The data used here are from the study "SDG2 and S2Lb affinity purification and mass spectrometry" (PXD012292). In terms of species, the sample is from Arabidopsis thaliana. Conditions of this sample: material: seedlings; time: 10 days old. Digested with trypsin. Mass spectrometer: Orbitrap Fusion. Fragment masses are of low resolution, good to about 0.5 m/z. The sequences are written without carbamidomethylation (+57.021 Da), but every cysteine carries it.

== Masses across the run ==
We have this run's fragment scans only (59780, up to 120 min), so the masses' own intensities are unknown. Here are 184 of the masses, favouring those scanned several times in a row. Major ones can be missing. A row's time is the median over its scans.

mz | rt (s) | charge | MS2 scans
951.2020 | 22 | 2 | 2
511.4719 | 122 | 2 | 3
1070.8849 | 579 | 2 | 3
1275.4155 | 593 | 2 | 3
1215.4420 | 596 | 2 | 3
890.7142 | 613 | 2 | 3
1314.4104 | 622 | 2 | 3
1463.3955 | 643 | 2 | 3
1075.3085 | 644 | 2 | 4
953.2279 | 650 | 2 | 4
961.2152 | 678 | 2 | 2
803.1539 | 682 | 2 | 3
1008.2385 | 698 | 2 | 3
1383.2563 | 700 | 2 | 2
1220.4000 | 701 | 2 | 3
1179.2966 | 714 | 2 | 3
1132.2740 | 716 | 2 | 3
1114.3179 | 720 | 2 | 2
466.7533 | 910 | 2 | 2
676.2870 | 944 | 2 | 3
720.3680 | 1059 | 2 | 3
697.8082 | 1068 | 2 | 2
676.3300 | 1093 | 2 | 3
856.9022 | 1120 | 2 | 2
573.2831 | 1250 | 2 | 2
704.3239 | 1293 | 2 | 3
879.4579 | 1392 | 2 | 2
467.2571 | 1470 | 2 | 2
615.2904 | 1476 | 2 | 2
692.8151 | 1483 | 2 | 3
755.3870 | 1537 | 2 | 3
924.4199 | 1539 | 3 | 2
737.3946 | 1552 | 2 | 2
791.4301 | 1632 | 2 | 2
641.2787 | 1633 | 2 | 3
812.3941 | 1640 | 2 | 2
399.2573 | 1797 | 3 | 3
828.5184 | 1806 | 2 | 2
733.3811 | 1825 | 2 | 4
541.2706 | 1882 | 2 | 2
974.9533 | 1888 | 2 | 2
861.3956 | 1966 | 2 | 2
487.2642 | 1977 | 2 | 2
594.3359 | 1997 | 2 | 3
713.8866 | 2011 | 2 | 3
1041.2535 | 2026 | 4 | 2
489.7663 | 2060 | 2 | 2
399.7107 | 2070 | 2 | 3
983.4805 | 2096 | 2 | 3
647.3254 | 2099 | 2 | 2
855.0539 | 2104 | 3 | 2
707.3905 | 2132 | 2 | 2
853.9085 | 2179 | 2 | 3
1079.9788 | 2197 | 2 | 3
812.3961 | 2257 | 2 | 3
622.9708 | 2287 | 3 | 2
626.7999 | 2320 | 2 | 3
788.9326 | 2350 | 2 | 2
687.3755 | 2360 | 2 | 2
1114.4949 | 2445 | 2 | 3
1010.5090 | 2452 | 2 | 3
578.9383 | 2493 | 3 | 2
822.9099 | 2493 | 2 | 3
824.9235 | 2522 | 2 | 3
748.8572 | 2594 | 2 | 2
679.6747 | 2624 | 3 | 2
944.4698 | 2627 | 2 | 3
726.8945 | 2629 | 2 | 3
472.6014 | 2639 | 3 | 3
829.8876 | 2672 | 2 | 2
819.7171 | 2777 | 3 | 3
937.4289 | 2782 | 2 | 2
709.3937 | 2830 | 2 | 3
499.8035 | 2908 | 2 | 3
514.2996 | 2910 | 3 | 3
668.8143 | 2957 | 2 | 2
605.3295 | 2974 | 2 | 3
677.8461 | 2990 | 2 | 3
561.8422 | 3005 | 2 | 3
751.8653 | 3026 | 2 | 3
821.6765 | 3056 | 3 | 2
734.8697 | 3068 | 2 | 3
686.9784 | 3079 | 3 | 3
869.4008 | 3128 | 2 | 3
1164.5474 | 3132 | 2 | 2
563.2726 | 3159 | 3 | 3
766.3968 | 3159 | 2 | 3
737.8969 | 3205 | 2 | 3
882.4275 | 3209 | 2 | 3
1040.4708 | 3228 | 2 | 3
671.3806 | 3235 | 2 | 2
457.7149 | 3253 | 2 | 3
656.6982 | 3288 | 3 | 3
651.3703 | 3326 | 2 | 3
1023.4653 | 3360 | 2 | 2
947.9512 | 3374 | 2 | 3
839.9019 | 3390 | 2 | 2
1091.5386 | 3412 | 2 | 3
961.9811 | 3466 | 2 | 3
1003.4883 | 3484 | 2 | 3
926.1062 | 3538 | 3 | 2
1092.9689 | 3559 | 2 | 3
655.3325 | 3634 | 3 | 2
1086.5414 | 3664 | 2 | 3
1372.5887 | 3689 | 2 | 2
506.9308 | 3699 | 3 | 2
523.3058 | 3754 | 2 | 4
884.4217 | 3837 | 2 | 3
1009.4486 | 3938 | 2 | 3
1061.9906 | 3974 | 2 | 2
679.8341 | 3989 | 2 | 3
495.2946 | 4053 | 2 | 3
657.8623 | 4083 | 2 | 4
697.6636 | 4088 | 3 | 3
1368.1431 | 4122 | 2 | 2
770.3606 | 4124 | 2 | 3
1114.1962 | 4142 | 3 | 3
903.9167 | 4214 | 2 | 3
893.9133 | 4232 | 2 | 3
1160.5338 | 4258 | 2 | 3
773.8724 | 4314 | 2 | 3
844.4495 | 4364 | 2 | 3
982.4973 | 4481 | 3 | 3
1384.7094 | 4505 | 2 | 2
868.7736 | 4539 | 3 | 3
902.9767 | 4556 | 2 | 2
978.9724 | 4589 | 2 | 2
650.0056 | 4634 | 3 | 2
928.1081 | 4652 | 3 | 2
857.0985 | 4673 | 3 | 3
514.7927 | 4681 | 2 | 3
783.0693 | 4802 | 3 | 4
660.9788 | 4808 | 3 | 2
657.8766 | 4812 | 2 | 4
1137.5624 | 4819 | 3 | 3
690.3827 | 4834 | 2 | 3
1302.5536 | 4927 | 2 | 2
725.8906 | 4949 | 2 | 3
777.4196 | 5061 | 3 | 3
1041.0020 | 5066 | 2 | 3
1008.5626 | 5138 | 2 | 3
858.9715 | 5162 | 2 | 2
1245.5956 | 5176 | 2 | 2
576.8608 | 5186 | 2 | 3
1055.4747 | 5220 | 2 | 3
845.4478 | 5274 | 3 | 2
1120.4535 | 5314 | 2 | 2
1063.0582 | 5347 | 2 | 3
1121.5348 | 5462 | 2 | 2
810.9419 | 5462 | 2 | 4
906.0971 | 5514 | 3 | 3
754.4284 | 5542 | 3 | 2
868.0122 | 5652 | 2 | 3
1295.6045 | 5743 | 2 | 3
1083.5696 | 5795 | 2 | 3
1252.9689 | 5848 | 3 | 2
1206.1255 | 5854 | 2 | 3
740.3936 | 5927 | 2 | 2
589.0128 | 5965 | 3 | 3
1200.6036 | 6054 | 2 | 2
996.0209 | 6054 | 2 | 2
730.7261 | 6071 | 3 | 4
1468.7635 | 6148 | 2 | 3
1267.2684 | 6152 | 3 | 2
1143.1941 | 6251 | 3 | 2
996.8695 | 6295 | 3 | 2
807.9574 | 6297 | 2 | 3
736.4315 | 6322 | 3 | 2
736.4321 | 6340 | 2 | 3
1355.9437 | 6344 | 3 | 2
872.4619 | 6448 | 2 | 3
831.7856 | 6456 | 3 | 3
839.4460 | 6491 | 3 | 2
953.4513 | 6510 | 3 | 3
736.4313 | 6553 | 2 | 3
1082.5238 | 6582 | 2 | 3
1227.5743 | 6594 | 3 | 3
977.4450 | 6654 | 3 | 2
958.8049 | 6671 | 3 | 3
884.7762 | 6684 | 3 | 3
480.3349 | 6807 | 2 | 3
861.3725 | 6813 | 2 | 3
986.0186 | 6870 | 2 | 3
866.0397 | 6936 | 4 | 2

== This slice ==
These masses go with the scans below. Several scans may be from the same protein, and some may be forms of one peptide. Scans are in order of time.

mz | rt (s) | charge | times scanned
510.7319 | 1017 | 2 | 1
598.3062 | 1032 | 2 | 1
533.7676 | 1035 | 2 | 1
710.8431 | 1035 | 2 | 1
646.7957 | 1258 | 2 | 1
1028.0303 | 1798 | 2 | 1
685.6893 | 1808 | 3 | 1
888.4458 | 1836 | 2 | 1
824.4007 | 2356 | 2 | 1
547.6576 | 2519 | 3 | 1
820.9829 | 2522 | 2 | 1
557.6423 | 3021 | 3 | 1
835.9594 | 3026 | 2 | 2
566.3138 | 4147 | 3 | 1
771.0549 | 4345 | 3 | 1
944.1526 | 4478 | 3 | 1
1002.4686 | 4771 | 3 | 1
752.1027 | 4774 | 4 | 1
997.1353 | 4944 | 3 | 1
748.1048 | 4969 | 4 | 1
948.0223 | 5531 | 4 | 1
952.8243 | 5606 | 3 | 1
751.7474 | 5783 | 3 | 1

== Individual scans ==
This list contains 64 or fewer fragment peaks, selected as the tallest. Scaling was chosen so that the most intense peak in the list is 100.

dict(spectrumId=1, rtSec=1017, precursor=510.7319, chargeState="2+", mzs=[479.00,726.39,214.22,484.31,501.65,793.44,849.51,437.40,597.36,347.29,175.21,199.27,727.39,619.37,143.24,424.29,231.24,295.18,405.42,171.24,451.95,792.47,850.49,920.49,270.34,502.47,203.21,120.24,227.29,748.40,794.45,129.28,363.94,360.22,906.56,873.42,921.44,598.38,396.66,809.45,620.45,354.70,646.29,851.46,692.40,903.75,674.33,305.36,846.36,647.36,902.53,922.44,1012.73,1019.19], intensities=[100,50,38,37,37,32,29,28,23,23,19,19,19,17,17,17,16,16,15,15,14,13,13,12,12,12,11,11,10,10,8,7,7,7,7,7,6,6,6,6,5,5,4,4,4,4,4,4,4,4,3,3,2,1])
Likeliest peptide: FM[Oxidation]ELHGDR
Conf.: secure
Ions assigned: y1 at 175.21 | y3 at 347.29 | y4 at 484.31 | y5 at 597.36 | y6 at 726.39 | y6(2+) at 363.94 | y7 at 873.42 | y7(2+) at 437.40 | b2 at 295.18 | b3 at 424.29 | b5 at 674.33 | b7 at 846.36 | y6-H2O(2+) at 354.70 | a5 at 646.29 | precursor-H2O(2+) at 501.65 | y5+i at 598.38 | y6+i at 727.39

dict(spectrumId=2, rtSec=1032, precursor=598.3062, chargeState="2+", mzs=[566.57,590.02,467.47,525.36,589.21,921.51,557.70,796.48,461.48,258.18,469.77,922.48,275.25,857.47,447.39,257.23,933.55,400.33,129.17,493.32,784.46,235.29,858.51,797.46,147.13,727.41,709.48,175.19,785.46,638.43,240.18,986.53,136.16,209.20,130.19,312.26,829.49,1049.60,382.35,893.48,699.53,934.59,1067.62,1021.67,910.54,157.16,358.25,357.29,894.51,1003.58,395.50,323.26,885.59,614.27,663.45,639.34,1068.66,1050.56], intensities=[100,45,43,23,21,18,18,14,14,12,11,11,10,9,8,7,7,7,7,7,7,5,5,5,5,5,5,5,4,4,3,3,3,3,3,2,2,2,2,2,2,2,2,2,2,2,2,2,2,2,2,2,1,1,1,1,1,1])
Likeliest peptide: RYM[Oxidation]FIGHQK
Conf.: secure
Ions assigned: y1 at 147.13 | y2 at 275.25 | y4(2+) at 235.29 | b3 at 467.47 | b5 at 727.41 | b6 at 784.46 | b7 at 921.51 | b7(2+) at 461.48 | b8 at 1049.60 | b8(2+) at 525.36 | y2-H2O at 257.23 | y2-NH3 at 258.18 | b5-H2O at 709.48 | a7 at 893.48 | precursor-H2O(2+) at 589.21 | Imm-Y at 136.16 | b6+i at 785.46 | b7+i at 922.48 | b8+i at 1050.56

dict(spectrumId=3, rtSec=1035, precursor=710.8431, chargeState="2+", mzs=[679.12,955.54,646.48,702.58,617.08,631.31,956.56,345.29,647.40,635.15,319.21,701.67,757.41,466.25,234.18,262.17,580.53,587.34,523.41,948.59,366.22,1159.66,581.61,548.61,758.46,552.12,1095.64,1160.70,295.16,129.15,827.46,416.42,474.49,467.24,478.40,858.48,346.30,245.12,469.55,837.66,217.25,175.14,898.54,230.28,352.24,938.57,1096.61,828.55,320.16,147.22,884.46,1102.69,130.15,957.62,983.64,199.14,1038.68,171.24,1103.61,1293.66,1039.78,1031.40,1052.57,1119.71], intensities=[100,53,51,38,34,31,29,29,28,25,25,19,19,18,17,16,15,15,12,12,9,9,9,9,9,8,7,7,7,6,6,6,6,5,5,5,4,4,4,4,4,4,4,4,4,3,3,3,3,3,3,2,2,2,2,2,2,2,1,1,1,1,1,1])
Likeliest peptide: NFGM[Oxidation]PTPHGYRK
Conf.: secure
Ions assigned: y1 at 147.22 | y4 at 523.41 | y6 at 757.41 | y7 at 858.48 | y8 at 955.54 | y9 at 1102.69 | y10 at 1159.66 | y10(2+) at 580.53 | b2 at 262.17 | b3 at 319.21 | b8 at 898.54 | y1-H2O at 129.15 | b2-NH3 at 245.12 | a2 at 234.18 | b4 or y3 at 466.25 | precursor-H2O(2+) at 701.67 | y6+i at 758.46 | y8+i at 956.56 | y9+i at 1103.61 | y10+i at 1160.70

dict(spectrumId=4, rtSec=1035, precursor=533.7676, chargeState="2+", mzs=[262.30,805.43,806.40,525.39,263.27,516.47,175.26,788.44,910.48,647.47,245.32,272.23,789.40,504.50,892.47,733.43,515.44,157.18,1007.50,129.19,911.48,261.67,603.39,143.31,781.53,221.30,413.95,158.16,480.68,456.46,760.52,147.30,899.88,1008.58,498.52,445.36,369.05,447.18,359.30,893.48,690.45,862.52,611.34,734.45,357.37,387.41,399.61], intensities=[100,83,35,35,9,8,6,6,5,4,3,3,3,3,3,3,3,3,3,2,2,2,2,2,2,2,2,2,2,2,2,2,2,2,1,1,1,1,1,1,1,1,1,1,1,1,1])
Likeliest peptide: REAVFSDSR
Conf.: secure
Ions assigned: y1 at 175.26 | y2 at 262.30 | y7 at 781.53 | y8 at 910.48 | b5 at 603.39 | b6 at 690.45 | b7 at 805.43 | y1-H2O at 157.18 | y2-NH3 at 245.32 | b7-NH3 at 788.44 | a1 at 129.19 | b7-NH3+i at 789.40 | b7+i at 806.40 | y8+i at 911.48

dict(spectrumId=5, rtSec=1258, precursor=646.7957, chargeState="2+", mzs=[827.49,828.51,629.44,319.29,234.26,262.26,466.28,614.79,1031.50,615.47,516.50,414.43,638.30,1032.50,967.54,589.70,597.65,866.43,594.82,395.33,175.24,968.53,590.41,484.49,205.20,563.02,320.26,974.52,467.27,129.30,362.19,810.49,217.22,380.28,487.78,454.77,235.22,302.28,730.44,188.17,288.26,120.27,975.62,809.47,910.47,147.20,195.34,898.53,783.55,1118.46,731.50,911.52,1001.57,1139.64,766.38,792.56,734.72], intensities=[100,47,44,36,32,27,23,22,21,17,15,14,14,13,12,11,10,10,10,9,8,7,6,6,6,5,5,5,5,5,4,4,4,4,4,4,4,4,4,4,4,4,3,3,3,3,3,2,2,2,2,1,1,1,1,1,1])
Compared with scan 3, the neutral mass is about 128.09 Da lighter. The peaks in common include scan 3's b2, b3 and b8. Shifted by that mass: scan 3's y4 to 395.33 (y3 here), y6 to 629.44 (y5 here), y7 to 730.44 (y6 here), y8 to 827.49 (y7 here), y9 to 974.52 (y8 here).
Likeliest peptide: NFGM[Oxidation]PTPHGYR
Conf.: secure
Ions assigned: y1 at 175.24 | y3 at 395.33 | y5 at 629.44 | y6 at 730.44 | y7 at 827.49 | y7(2+) at 414.43 | y8 at 974.52 | y8(2+) at 487.78 | y9 at 1031.50 | y9(2+) at 516.50 | y10(2+) at 589.70 | b2 at 262.26 | b3 at 319.29 | b4 at 466.28 | b8 at 898.53 | y7-H2O at 809.47 | y7-NH3 at 810.49 | b3-NH3 at 302.28 | a2 at 234.26 | Imm-F at 120.27 | b4+i at 467.27 | y6+i at 731.50 | y7+i at 828.51 | y8+i at 975.62 | y9+i at 1032.50

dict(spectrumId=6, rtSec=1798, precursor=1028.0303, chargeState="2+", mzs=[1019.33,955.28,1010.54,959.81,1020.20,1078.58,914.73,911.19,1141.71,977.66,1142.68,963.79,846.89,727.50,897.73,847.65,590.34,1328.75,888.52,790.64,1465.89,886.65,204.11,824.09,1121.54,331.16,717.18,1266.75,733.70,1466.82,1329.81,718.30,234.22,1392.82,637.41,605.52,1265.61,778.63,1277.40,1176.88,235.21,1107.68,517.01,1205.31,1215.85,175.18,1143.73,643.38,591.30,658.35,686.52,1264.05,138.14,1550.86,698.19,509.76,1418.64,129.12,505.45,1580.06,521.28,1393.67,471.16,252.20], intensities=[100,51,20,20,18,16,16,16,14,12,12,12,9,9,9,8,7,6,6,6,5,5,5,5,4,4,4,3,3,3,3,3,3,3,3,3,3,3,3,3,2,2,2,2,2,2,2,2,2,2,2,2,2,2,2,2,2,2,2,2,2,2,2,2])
Likeliest peptide: HPNRPTFLDHIHNITDK
Conf.: secure
Ions assigned: y5 at 590.34 | y6 at 727.50 | y8 at 977.66 | y15(2+) at 911.19 | y16(2+) at 959.81 | b2 at 235.21 | b8 at 963.79 | b9 at 1078.58 | b10 at 1215.85 | b11 at 1328.75 | b12 at 1465.89 | b13(2+) at 790.64 | b15(2+) at 897.73 | b16(2+) at 955.28 | b3-H2O at 331.16 | b6-NH3 at 686.52 | precursor-H2O(2+) at 1019.33 | y5+i at 591.30 | b11+i at 1329.81 | b12+i at 1466.82

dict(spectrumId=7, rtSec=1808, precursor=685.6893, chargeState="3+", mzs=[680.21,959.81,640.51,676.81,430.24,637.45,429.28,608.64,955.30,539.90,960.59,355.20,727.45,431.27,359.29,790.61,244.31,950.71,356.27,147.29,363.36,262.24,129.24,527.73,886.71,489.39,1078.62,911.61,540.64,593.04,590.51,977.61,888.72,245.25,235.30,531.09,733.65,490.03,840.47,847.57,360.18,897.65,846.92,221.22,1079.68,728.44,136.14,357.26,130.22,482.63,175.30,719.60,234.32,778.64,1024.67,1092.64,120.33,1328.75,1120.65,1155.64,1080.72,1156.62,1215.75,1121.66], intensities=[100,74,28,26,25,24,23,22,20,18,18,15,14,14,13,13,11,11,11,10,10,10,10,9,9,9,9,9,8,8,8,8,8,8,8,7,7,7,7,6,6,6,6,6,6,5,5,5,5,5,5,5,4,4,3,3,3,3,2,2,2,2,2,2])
Same neutral mass as scan 6, at another charge and at about the same time. Recurring here: that scan's b11, b13(2+), b15(2+), b16(2+), y5, y6, y8 and y16(2+).
Likeliest peptide: HPNRPTFLDHIHNITDK
Conf.: secure
Ions assigned: y1 at 147.29 | y2 at 262.24 | y3 at 363.36 | y5 at 590.51 | y6 at 727.45 | y7 at 840.47 | y8 at 977.61 | y8(2+) at 489.39 | y9 at 1092.64 | y11(2+) at 676.81 | y16(2+) at 959.81 | b2 at 235.30 | b3(2+) at 175.30 | b8(2+) at 482.63 | b9 at 1078.62 | b9(2+) at 539.90 | b10 at 1215.75 | b10(2+) at 608.64 | b11 at 1328.75 | b12(2+) at 733.65 | b13(2+) at 790.61 | b13(3+) at 527.73 | b14(2+) at 846.92 | b15(2+) at 897.65 | b16(2+) at 955.30 | b16(3+) at 637.45 | y1-H2O at 129.24 | y16-H2O(2+) at 950.71 | b9-H2O(2+) at 531.09 | b15-H2O(2+) at 888.72 | y2-H2O or b4-H2O(2+) at 244.31 | Imm-F at 120.33 | y6+i at 728.44 | b9+i at 1079.68

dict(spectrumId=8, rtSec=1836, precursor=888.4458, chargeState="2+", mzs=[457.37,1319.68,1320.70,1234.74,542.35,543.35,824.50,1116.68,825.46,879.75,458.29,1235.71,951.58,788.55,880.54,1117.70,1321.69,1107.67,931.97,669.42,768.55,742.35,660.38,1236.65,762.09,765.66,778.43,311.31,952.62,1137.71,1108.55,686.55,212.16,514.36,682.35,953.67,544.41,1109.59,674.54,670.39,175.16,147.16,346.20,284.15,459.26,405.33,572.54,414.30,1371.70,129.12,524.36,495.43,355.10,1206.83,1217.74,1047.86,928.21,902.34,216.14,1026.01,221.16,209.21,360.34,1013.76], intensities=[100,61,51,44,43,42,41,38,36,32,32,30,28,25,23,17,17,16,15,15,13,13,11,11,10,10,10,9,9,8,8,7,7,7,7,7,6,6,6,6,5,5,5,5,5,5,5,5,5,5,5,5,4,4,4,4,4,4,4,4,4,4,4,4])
Likeliest peptide: KFEHPWPANPDPNVK
Conf.: secure
Ions assigned: y1 at 147.16 | y3 at 360.34 | y4 at 457.37 | y5 at 572.54 | y6 at 669.42 | y9 at 951.58 | y10 at 1137.71 | y11 at 1234.74 | y12 at 1371.70 | y12(2+) at 686.55 | y14(2+) at 824.50 | b3 at 405.33 | b4 at 542.35 | b9 at 1107.67 | b11 at 1319.68 | b11(2+) at 660.38 | y1-H2O at 129.12 | y11-NH3 at 1217.74 | b4-H2O at 524.36 | a4 at 514.36 | precursor-H2O(2+) at 879.75 | y4+i at 458.29 | y6+i at 670.39 | y9+i at 952.62 | b9+i at 1108.55 | y11+i at 1235.71 | b11+i at 1320.70

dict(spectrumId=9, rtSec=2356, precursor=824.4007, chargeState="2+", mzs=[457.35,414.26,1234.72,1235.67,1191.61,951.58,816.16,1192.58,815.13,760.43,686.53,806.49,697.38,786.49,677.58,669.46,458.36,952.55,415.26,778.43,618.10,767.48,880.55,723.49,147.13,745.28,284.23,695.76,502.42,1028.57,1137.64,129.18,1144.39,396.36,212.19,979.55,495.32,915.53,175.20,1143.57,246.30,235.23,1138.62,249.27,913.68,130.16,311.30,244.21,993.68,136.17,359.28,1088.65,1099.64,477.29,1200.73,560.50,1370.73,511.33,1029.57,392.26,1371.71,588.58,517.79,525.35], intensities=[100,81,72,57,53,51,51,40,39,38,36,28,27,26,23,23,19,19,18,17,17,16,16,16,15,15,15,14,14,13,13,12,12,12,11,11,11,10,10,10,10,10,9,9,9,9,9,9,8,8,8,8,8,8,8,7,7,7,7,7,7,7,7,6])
Compared with scan 8, the neutral mass is about 128.09 Da lighter. The peaks in common include scan 8's y1, y4, y6, y9, y10, y11 and y12(2+). Shifted by that mass: that scan's b4 to 414.26 (b3 here), b9 to 979.55 (b8 here), b11 to 1191.61 (b10 here).
Likeliest peptide: FEHPWPANPDPNVK
Conf.: secure
Ions assigned: y1 at 147.13 | y2 at 246.30 | y4 at 457.35 | y6 at 669.46 | y7(2+) at 392.26 | y9 at 951.58 | y10 at 1137.64 | y11 at 1234.72 | y11(2+) at 618.10 | y12(2+) at 686.53 | b3 at 414.26 | b4 at 511.33 | b5 at 697.38 | b8 at 979.55 | b10 at 1191.61 | y1-H2O at 129.18 | y10-H2O(2+) at 560.50 | y12-H2O(2+) at 677.58 | b3-H2O at 396.36 | a2 at 249.27 | precursor-H2O(2+) at 815.13 | b3+i at 415.26 | y4+i at 458.36 | y9+i at 952.55 | y10+i at 1138.62 | b10+i at 1192.58 | y11+i at 1235.67

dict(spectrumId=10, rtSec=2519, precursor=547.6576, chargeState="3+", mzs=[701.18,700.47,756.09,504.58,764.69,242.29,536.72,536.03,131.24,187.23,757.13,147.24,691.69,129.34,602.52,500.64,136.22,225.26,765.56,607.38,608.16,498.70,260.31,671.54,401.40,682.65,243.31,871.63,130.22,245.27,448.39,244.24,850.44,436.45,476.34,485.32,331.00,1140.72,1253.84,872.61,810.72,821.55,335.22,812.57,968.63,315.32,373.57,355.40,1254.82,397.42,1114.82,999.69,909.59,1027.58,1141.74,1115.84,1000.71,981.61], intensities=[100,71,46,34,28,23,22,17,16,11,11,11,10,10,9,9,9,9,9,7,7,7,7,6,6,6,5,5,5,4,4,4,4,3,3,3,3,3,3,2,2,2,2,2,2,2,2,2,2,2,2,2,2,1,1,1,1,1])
Likeliest peptide: LQGEVDKLKEQILK
Conf.: secure
Ions assigned: y1 at 147.24 | y2 at 260.31 | y3(2+) at 187.23 | y7 at 871.63 | y7(2+) at 436.45 | y8 at 999.69 | y8(2+) at 500.64 | y9 at 1114.82 | y10(2+) at 607.38 | y12(2+) at 700.47 | y13(2+) at 764.69 | b2 at 242.29 | b10 at 1140.72 | y1-H2O at 129.34 | b2-NH3 at 225.26 | b12-H2O(2+) at 682.65 | b12(2+) or y12-H2O(2+) at 691.69 | y7+i at 872.61 | y8+i at 1000.71 | y9+i at 1115.84 | b10+i at 1141.74

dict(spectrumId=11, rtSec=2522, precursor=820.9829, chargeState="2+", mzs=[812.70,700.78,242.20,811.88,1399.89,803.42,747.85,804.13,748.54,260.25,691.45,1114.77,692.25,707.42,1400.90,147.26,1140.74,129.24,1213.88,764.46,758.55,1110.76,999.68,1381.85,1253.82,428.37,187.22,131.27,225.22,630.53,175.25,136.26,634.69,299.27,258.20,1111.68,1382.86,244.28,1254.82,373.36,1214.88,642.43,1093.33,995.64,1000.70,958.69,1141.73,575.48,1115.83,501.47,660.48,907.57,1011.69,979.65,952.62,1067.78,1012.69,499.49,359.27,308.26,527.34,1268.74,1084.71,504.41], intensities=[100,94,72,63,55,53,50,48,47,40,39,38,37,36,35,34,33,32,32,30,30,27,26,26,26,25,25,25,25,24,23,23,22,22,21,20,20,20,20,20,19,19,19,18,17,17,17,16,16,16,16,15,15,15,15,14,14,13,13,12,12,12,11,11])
The same neutral mass as scan 10, at another charge and at about the same time. The peaks in common include that scan's b2, b10, y1, y2, y8, y9, y12(2+) and y13(2+).
Likeliest peptide: LQGEVDKLKEQILK
Conf.: secure
Ions assigned: y1 at 147.26 | y2 at 260.25 | y3 at 373.36 | y4 at 501.47 | y5 at 630.53 | y6 at 758.55 | y8 at 999.68 | y9 at 1114.77 | y10 at 1213.88 | y12 at 1399.89 | y12(2+) at 700.78 | y13(2+) at 764.46 | b2 at 242.20 | b3 at 299.27 | b4 at 428.37 | b5 at 527.34 | b6 at 642.43 | b9 at 1011.69 | b10 at 1140.74 | b11 at 1268.74 | b12 at 1381.85 | y1-H2O at 129.24 | b2-NH3 at 225.22 | b12(2+) or y12-H2O(2+) at 691.45 | precursor-H2O(2+) at 811.88 | y8+i at 1000.70 | y9+i at 1115.83 | b10+i at 1141.73 | y10+i at 1214.88 | y12+i at 1400.90

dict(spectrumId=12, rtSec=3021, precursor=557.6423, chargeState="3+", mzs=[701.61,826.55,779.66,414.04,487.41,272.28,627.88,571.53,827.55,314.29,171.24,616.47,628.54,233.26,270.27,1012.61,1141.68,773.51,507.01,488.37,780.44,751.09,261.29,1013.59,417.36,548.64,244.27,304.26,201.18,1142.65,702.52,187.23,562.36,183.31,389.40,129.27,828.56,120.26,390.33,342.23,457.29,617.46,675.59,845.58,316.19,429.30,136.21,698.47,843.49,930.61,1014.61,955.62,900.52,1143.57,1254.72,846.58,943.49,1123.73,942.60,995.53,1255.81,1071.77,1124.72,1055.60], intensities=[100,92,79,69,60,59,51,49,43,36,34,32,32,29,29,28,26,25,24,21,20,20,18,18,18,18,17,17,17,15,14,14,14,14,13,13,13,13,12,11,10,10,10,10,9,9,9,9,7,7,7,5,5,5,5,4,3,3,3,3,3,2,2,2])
Likeliest peptide: IGVFIEGEPIEPSRK
Conf.: secure
Ions assigned: y3 at 390.33 | y4 at 487.41 | y4(2+) at 244.27 | y5 at 616.47 | y7 at 826.55 | y7(2+) at 414.04 | y8 at 955.62 | y9 at 1012.61 | y9(2+) at 507.01 | y10 at 1141.68 | y10(2+) at 571.53 | y11 at 1254.72 | y11(2+) at 627.88 | y12(2+) at 701.61 | y13(2+) at 751.09 | y14(2+) at 779.66 | b2 at 171.24 | b3 at 270.27 | b4 at 417.36 | b8 at 845.58 | b9 at 942.60 | b10 at 1055.60 | y1-H2O at 129.27 | y9-NH3 at 995.53 | y10-H2O at 1123.73 | y10-H2O(2+) at 562.36 | b7-H2O at 698.47 | Imm-F at 120.26 | y4+i at 488.37 | y5+i at 617.46 | y7+i at 827.55 | b8+i at 846.58 | y9+i at 1013.59 | y10-H2O+i at 1124.72 | y10+i at 1142.65 | y11+i at 1255.81

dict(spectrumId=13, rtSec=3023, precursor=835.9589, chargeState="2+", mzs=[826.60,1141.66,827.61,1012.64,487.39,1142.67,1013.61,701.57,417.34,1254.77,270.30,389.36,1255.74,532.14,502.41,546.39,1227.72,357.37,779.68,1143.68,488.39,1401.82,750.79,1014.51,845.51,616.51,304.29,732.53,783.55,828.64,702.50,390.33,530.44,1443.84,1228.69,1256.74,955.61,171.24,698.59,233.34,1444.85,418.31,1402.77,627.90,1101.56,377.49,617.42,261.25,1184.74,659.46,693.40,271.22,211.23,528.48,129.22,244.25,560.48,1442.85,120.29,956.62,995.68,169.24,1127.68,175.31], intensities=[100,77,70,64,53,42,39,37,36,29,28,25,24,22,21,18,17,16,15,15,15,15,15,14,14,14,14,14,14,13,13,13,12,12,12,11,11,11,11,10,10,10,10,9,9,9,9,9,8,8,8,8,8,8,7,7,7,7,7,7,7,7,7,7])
The same neutral mass as scan 12, in a different charge state and at about the same time. The peaks in common include that scan's y7, y8, y9, y10, y11, y11(2+), y12(2+) and y14(2+).
Likeliest peptide: IGVFIEGEPIEPSRK
Conf.: secure
Ions assigned: y3 at 390.33 | y4 at 487.39 | y5 at 616.51 | y7 at 826.60 | y8 at 955.61 | y9 at 1012.64 | y10 at 1141.66 | y11 at 1254.77 | y11(2+) at 627.90 | y12 at 1401.82 | y12(2+) at 701.57 | y14(2+) at 779.68 | b2 at 171.24 | b3 at 270.30 | b4 at 417.34 | b5 at 530.44 | b6 at 659.46 | b8 at 845.51 | b11 at 1184.74 | y1-H2O at 129.22 | y9-NH3 at 995.68 | a4 at 389.36 | a5 at 502.41 | Imm-F at 120.29 | b4+i at 418.31 | y4+i at 488.39 | y8+i at 956.62 | y9+i at 1013.61 | y10+i at 1142.67 | y11+i at 1255.74 | y12+i at 1402.77

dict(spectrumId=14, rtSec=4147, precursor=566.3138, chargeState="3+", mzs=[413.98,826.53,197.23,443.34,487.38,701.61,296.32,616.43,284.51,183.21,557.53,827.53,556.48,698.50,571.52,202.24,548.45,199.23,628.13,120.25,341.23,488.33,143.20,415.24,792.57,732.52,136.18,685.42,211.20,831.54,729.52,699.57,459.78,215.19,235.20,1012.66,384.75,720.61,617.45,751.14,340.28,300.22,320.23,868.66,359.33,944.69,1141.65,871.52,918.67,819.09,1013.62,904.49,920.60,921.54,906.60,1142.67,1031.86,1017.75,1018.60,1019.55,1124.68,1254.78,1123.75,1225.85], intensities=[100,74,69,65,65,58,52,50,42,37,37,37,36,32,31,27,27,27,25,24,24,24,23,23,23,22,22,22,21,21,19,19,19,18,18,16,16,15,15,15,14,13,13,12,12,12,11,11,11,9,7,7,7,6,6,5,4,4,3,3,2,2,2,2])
Relative to scan 12, the neutral mass is about 26.01 Da heavier. Shared peaks include that scan's y7(2+), y9, y10, y10(2+), y11, y11(2+), y12(2+) and y13(2+). Moved by the same mass: that scan's b2 to 197.23, b3 to 296.32, b4 to 443.34, b8 to 871.52.
Likeliest peptide: [Delta:H(2)C(2)]-IGVFIEGEPIEPSRK
Conf.: probable
Ions assigned: y4 at 487.38 | y5 at 616.43 | y6 at 729.52 | y7 at 826.53 | y7(2+) at 413.98 | y9 at 1012.66 | y10 at 1141.65 | y10(2+) at 571.52 | y11 at 1254.78 | y11(2+) at 628.13 | y12(2+) at 701.61 | y13(2+) at 751.14 | b2 at 197.23 | b3 at 296.32 | b4 at 443.34 | b5 at 556.48 | b6 at 685.42 | b8 at 871.52 | y10-H2O at 1123.75 | y10-NH3 at 1124.68 | Imm-F at 120.25 | y4+i at 488.33 | y5+i at 617.45 | y7+i at 827.53 | y9+i at 1013.62 | y10+i at 1142.67

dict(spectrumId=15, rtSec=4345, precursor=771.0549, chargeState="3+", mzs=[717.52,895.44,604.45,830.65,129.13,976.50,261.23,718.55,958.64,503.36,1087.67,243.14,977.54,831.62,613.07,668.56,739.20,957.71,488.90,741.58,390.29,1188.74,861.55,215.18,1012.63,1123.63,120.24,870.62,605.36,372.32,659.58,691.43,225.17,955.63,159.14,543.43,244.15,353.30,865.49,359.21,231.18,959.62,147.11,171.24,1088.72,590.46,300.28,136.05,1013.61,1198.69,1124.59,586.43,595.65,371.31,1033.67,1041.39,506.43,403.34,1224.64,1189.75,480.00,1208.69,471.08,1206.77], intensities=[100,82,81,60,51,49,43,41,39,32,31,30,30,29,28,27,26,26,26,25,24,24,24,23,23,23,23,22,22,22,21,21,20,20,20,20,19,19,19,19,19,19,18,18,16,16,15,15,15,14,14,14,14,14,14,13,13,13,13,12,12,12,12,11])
Likeliest peptide: KM[Oxidation]ANETGLDFTEQIITLENK
Conf.: secure
Ions assigned: y1 at 147.11 | y2 at 261.23 | y3 at 390.29 | y4 at 503.36 | y5 at 604.45 | y6 at 717.52 | y7 at 830.65 | y8 at 958.64 | y9 at 1087.67 | y10 at 1188.74 | b4(2+) at 231.18 | b5 at 590.46 | b6 at 691.43 | b9 at 976.50 | b9(2+) at 488.90 | b10 at 1123.63 | b11 at 1224.64 | b11(2+) at 613.07 | b13(2+) at 741.58 | y1-H2O at 129.13 | y2-H2O at 243.14 | y3-H2O at 372.32 | y11-H2O(2+) at 659.58 | y8(2+) or b9-H2O(2+) at 480.00 | y11(2+) or b12-H2O(2+) at 668.56 | b8 or y15(2+) at 861.55 | Imm-F at 120.24 | y5+i at 605.36 | y6+i at 718.55 | y7+i at 831.62 | y8+i at 959.62 | b9+i at 977.54 | y9+i at 1088.72 | b10+i at 1124.59 | y10+i at 1189.75

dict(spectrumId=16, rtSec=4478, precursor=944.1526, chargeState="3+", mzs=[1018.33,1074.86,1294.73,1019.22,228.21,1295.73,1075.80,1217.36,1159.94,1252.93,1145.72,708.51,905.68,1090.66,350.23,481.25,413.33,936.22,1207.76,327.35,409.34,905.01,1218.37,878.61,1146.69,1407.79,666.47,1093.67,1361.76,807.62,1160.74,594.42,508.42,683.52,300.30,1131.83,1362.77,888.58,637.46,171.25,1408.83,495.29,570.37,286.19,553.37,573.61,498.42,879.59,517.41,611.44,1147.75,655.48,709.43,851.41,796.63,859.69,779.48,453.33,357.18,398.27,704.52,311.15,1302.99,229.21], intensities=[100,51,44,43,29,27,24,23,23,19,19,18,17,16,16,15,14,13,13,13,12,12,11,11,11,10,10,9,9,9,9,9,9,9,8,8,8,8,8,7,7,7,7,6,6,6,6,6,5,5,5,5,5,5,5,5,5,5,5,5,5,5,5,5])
Likeliest peptide: LNVADGIIPEPLGGAHADPSW[Oxidation]TSQQIK
Conf.: outside chance
Ions assigned: y6 at 704.52 | y9 at 1090.66 | y17(2+) at 905.01 | y19(2+) at 1018.33 | y20(2+) at 1074.86 | y22(2+) at 1159.94 | y23(2+) at 1217.36 | y24(2+) at 1252.93 | b2 at 228.21 | b3 at 327.35 | b4 at 398.27 | b6 at 570.37 | b7 at 683.52 | b8 at 796.63 | y4-H2O at 498.42 | y7-H2O at 888.58 | b5-H2O at 495.29 | b6-NH3 at 553.37 | b7-NH3 at 666.47 | b8-NH3 at 779.48 | a7 at 655.48

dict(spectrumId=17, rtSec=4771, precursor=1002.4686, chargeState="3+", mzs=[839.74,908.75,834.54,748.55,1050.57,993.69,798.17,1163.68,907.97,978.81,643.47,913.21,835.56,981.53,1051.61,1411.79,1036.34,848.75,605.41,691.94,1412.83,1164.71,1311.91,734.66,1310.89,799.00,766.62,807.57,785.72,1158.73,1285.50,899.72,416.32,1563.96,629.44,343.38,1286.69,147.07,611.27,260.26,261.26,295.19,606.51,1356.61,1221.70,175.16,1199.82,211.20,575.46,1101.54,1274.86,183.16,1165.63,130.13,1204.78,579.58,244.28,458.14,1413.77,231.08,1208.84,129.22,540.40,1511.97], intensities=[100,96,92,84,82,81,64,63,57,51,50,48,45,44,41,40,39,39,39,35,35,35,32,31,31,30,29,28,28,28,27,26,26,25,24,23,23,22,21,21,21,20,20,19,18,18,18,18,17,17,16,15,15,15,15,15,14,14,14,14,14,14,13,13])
Likeliest peptide: M[Oxidation]M[Oxidation]YYADHHGFPIVTFIDTPGAYADLK
Conf.: secure
Ions assigned: y1 at 147.07 | y2 at 260.26 | y8 at 834.54 | y10 at 1050.57 | y11 at 1163.68 | y12 at 1310.89 | y13 at 1411.79 | y23(2+) at 1274.86 | y24(2+) at 1356.61 | b2 at 295.19 | b3 at 458.14 | b10 at 1285.50 | b10(2+) at 643.47 | b11(2+) at 691.94 | b12(2+) at 748.55 | b13(2+) at 798.17 | b14(2+) at 848.75 | b16(2+) at 978.81 | b17(2+) at 1036.34 | y1-H2O at 129.22 | y1-NH3 at 130.13 | b15-H2O(2+) at 913.21 | y8+i at 835.56 | y10+i at 1051.61 | y11+i at 1164.71 | b10+i at 1286.69 | y12+i at 1311.91 | y13+i at 1412.83

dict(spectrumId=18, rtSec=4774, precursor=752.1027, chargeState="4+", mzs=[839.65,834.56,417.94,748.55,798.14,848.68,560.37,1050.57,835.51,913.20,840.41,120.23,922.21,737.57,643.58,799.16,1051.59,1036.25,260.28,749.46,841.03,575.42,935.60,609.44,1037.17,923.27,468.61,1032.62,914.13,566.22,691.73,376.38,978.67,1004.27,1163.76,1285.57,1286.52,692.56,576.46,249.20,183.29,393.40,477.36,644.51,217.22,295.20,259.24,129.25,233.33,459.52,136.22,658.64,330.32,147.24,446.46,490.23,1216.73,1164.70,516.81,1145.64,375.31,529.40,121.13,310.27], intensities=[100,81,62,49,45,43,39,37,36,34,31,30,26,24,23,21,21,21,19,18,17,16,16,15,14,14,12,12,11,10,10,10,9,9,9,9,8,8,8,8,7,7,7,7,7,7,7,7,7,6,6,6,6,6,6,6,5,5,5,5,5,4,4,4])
The same neutral mass as scan 17, at another charge and at about the same time. Recurring here: scan 17's b13(2+), b14(2+), b16(2+), b17(2+), y1, y2, y8 and y10.
Likeliest peptide: M[Oxidation]M[Oxidation]YYADHHGFPIVTFIDTPGAYADLK
Conf.: secure
Ions assigned: y1 at 147.24 | y2 at 260.28 | y3 at 375.31 | y4 at 446.46 | y5 at 609.44 | y7 at 737.57 | y8 at 834.56 | y8(2+) at 417.94 | y9 at 935.60 | y9(2+) at 468.61 | y10 at 1050.57 | b2 at 295.20 | b10 at 1285.57 | b10(2+) at 643.58 | b12(2+) at 748.55 | b13(2+) at 798.14 | b14(2+) at 848.68 | b14(3+) at 566.22 | b15(2+) at 922.21 | b16(2+) at 978.67 | b17(2+) at 1036.25 | y1-H2O at 129.25 | y10-H2O at 1032.62 | y11-H2O at 1145.64 | b14-H2O(2+) at 839.65 | b15-H2O(2+) at 913.20 | y11 or b20(2+) at 1163.76 | Imm-F at 120.23 | Imm-Y at 136.22 | y8+i at 835.51 | y10+i at 1051.59 | b10+i at 1286.52

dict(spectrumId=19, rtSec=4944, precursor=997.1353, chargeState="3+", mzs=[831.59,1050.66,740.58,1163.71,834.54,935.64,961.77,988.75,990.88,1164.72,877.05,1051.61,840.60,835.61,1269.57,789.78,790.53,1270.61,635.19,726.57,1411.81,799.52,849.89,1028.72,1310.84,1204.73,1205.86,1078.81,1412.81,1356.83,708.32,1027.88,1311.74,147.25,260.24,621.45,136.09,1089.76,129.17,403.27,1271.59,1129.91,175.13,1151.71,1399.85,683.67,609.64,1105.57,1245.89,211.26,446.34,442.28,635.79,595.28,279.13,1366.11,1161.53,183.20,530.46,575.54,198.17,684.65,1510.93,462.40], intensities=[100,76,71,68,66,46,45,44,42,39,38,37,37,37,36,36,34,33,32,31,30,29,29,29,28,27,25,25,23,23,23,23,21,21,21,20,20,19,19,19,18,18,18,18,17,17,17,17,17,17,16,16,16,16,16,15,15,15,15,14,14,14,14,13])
Compared with scan 18, this peptide measures about 16.00 Da lighter. Shared peaks include scan 18's y1, y2, y4, y8, y9 and y10. Moved by the same mass, divided by the ion's charge: that scan's b2 to 279.13, b10 to 1269.57, b12(2+) to 740.58, b13(2+) to 789.78, b14(2+) to 840.60.
Likeliest peptide: MM[Oxidation]YYADHHGFPIVTFIDTPGAYADLK
Conf.: favoured
Other contenders: M[Oxidation]MYYADHHGFPIVTFIDTPGAYADLK (outside chance)
Ions assigned, assuming the first: y1 at 147.25 | y2 at 260.24 | y4 at 446.34 | y8 at 834.54 | y9 at 935.64 | y10 at 1050.66 | y11 at 1163.71 | y12 at 1310.84 | y13 at 1411.81 | y14 at 1510.93 | b2 at 279.13 | b3 at 442.28 | b10 at 1269.57 | b12(2+) at 740.58 | b13(2+) at 789.78 | b14(2+) at 840.60 | b17(2+) at 1027.88 | b18(2+) at 1078.81 | y1-H2O at 129.17 | b14-H2O(2+) at 831.59 | b16-H2O(2+) at 961.77 | Imm-Y at 136.09 | y8+i at 835.61 | y10+i at 1051.61 | y11+i at 1164.72 | b10+i at 1270.61 | y12+i at 1311.74 | y13+i at 1412.81

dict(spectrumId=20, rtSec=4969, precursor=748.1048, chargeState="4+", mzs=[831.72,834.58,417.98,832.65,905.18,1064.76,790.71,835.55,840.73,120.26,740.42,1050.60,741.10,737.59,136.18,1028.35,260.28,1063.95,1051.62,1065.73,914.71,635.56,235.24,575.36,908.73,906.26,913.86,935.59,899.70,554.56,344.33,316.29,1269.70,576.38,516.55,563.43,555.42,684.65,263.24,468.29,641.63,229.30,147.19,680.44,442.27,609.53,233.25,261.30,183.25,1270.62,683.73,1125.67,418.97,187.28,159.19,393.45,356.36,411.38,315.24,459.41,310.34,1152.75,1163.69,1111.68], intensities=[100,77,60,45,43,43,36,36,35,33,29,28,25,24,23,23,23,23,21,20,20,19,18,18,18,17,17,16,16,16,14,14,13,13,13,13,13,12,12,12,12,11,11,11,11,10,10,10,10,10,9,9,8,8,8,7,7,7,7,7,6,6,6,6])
Relative to scan 18, this peptide measures about 15.99 Da lighter. Recurring here: that scan's y1, y2, y5, y7, y8, y8(2+), y9 and y10. Moved by the same mass, divided by the ion's charge: scan 18's b10 to 1269.70, b10(2+) to 635.56, b12(2+) to 740.42, b14(2+) to 840.73, b17(2+) to 1028.35.
Likeliest peptide: MM[Oxidation]YYADHHGFPIVTFIDTPGAYADLK
Conf.: uncertain
Other contenders: M[Oxidation]MYYADHHGFPIVTFIDTPGAYADLK (uncertain)
Ions assigned, assuming the first: y1 at 147.19 | y2 at 260.28 | y5 at 609.53 | y6 at 680.44 | y7 at 737.59 | y8 at 834.58 | y8(2+) at 417.98 | y9 at 935.59 | y10 at 1050.60 | y11 at 1163.69 | b3 at 442.27 | b10 at 1269.70 | b10(2+) at 635.56 | b12(2+) at 740.42 | b14(2+) at 840.73 | b17(2+) at 1028.35 | y9-H2O(2+) at 459.41 | b14-H2O(2+) at 831.72 | Imm-F at 120.26 | Imm-Y at 136.18 | y8+i at 835.55 | y10+i at 1051.62 | b10+i at 1270.62

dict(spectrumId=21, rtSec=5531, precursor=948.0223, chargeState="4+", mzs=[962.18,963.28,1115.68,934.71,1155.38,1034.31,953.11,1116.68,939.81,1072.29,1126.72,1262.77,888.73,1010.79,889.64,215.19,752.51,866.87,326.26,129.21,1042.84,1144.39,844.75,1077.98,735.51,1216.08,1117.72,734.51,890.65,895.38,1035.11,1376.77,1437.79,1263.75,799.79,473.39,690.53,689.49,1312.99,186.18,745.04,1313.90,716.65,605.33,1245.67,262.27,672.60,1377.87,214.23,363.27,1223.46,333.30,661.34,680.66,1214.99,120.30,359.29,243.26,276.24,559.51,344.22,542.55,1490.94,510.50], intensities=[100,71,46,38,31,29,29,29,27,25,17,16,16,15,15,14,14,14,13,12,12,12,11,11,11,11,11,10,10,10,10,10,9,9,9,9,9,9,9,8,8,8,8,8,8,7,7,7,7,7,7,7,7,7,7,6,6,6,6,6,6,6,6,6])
Likeliest peptide: GGVLSYLAEFKPLGDTQKPVTLDFEKPLVELEKK
Conf.: probable
Ions assigned: y9(2+) at 542.55 | y11(2+) at 680.66 | y23(2+) at 1312.99 | y24(2+) at 1376.77 | y27(3+) at 1034.31 | y30(3+) at 1155.38 | b3 at 214.23 | b7 at 690.53 | b12 at 1262.77 | b18(2+) at 953.11 | b23(2+) at 1216.08 | b12-NH3 at 1245.67 | a3 at 186.18 | y1-H2O or y2-H2O(2+) at 129.21 | Imm-F at 120.30 | b12+i at 1263.75

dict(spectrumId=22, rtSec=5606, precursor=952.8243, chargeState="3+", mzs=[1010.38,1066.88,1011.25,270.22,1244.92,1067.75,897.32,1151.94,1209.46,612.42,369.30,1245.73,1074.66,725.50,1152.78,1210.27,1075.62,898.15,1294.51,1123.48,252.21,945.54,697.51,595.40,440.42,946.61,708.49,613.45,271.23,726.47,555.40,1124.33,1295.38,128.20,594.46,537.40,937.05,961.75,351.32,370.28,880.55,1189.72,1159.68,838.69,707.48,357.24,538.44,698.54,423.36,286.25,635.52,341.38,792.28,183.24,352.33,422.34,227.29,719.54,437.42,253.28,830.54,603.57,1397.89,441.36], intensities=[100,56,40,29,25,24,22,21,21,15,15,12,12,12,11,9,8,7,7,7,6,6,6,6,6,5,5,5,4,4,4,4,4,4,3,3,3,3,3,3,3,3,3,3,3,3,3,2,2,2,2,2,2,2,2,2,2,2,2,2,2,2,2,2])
Likeliest peptide: [Acetyl]-LNVADGIIPEPLGGAHADPSWTSQQIK
Conf.: favoured
Ions assigned: y9 at 1074.66 | y10 at 1189.72 | y17(2+) at 897.32 | y18(2+) at 961.75 | y19(2+) at 1010.38 | y20(2+) at 1066.88 | y21(2+) at 1123.48 | y22(2+) at 1151.94 | y23(2+) at 1209.46 | y24(2+) at 1244.92 | y25(2+) at 1294.51 | b2 at 270.22 | b3 at 369.30 | b4 at 440.42 | b5 at 555.40 | b6 at 612.42 | b7 at 725.50 | b8 at 838.69 | b2-H2O at 252.21 | b3-H2O at 351.32 | b4-NH3 at 423.36 | b5-H2O at 537.40 | b6-H2O at 594.46 | b7-H2O at 707.48 | b7-NH3 at 708.49 | a1 at 128.20 | a3 at 341.38 | a7 at 697.51 | b3+i at 370.28 | b4+i at 441.36 | b6+i at 613.45 | b7+i at 726.47 | y9+i at 1075.62

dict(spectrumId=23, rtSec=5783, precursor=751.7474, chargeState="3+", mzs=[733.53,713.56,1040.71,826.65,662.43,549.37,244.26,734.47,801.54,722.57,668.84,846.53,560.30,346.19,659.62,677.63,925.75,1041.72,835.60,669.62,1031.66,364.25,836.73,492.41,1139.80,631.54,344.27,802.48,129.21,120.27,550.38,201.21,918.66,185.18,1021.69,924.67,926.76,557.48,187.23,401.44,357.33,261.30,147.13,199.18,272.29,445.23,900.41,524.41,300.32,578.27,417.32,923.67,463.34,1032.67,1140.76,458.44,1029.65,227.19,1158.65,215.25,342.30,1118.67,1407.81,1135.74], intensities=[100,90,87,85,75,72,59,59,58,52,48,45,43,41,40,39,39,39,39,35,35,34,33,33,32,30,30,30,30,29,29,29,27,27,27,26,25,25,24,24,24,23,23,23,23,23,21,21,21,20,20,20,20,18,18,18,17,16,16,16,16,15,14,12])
Likeliest peptide: VPILSIVIGEGGSGGALAIGCANK
Conf.: secure
Ions assigned: y1 at 147.13 | y2 at 261.30 | y4 at 492.41 | y5 at 549.37 | y6 at 662.43 | y7 at 733.53 | y8 at 846.53 | y11 at 1031.66 | y12 at 1118.67 | b7 at 722.57 | b8 at 835.60 | b10 at 1021.69 | b12 at 1135.74 | b15(2+) at 668.84 | b16 at 1407.81 | y1-H2O at 129.21 | y2-NH3 at 244.26 | y13-NH3 at 1158.65 | b14-H2O(2+) at 631.54 | y5+i at 550.38 | y7+i at 734.47 | y11+i at 1032.67

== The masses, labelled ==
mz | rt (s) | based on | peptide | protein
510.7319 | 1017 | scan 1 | FM[Oxidation]ELHGDR | CAC3
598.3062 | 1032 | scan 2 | RYM[Oxidation]FIGHQK | CAC3
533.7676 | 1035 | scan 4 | REAVFSDSR | CAC3
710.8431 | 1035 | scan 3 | NFGM[Oxidation]PTPHGYRK | CAC3
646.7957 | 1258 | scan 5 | NFGM[Oxidation]PTPHGYR | CAC3
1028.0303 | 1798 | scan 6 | HPNRPTFLDHIHNITDK | CAC3
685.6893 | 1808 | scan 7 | HPNRPTFLDHIHNITDK | CAC3
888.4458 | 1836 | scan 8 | KFEHPWPANPDPNVK | CAC3
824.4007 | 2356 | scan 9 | FEHPWPANPDPNVK | CAC3
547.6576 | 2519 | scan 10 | LQGEVDKLKEQILK | CAC3
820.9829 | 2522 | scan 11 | LQGEVDKLKEQILK | CAC3
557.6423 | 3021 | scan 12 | IGVFIEGEPIEPSRK | CAC3
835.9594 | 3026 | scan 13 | IGVFIEGEPIEPSRK | CAC3
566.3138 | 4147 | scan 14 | [Delta:H(2)C(2)]-IGVFIEGEPIEPSRK | CAC3
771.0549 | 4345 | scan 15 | KM[Oxidation]ANETGLDFTEQIITLENK | CAC3
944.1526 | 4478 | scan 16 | LNVADGIIPEPLGGAHADPSW[Oxidation]TSQQIK (only a guess) | CAC3, if the peptide is right
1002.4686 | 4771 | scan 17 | M[Oxidation]M[Oxidation]YYADHHGFPIVTFIDTPGAYADLK | CAC3
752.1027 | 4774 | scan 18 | M[Oxidation]M[Oxidation]YYADHHGFPIVTFIDTPGAYADLK | CAC3
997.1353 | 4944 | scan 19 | MM[Oxidation]YYADHHGFPIVTFIDTPGAYADLK (site uncertain) | CAC3
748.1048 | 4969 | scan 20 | MM[Oxidation]YYADHHGFPIVTFIDTPGAYADLK (site uncertain) | CAC3
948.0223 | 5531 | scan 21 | GGVLSYLAEFKPLGDTQKPVTLDFEKPLVELEKK | CAC3
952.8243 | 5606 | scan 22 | [Acetyl]-LNVADGIIPEPLGGAHADPSWTSQQIK (uncertain) | CAC3, if the peptide is right
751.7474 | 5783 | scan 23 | VPILSIVIGEGGSGGALAIGCANK | CAC3

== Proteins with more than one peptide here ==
- Scans 1, 2, 3, 4, 5, 6, 7, 8, 9, 10, 11, 12, 13, 14, 15, 17, 18, 19, 20, 21 and 23: 14 peptides of Acetyl-coenzyme A carboxylase carboxyl transferase subunit alpha, chloroplastic (CAC3, Q9LD43). These scans cover residues 62-110, 116-135, 158-182, 201-209, 220-231, 235-260, 282-305, 405-419, 425-433 and 435-448 of its 769 residues. Scans 16 and 22 may belong here too.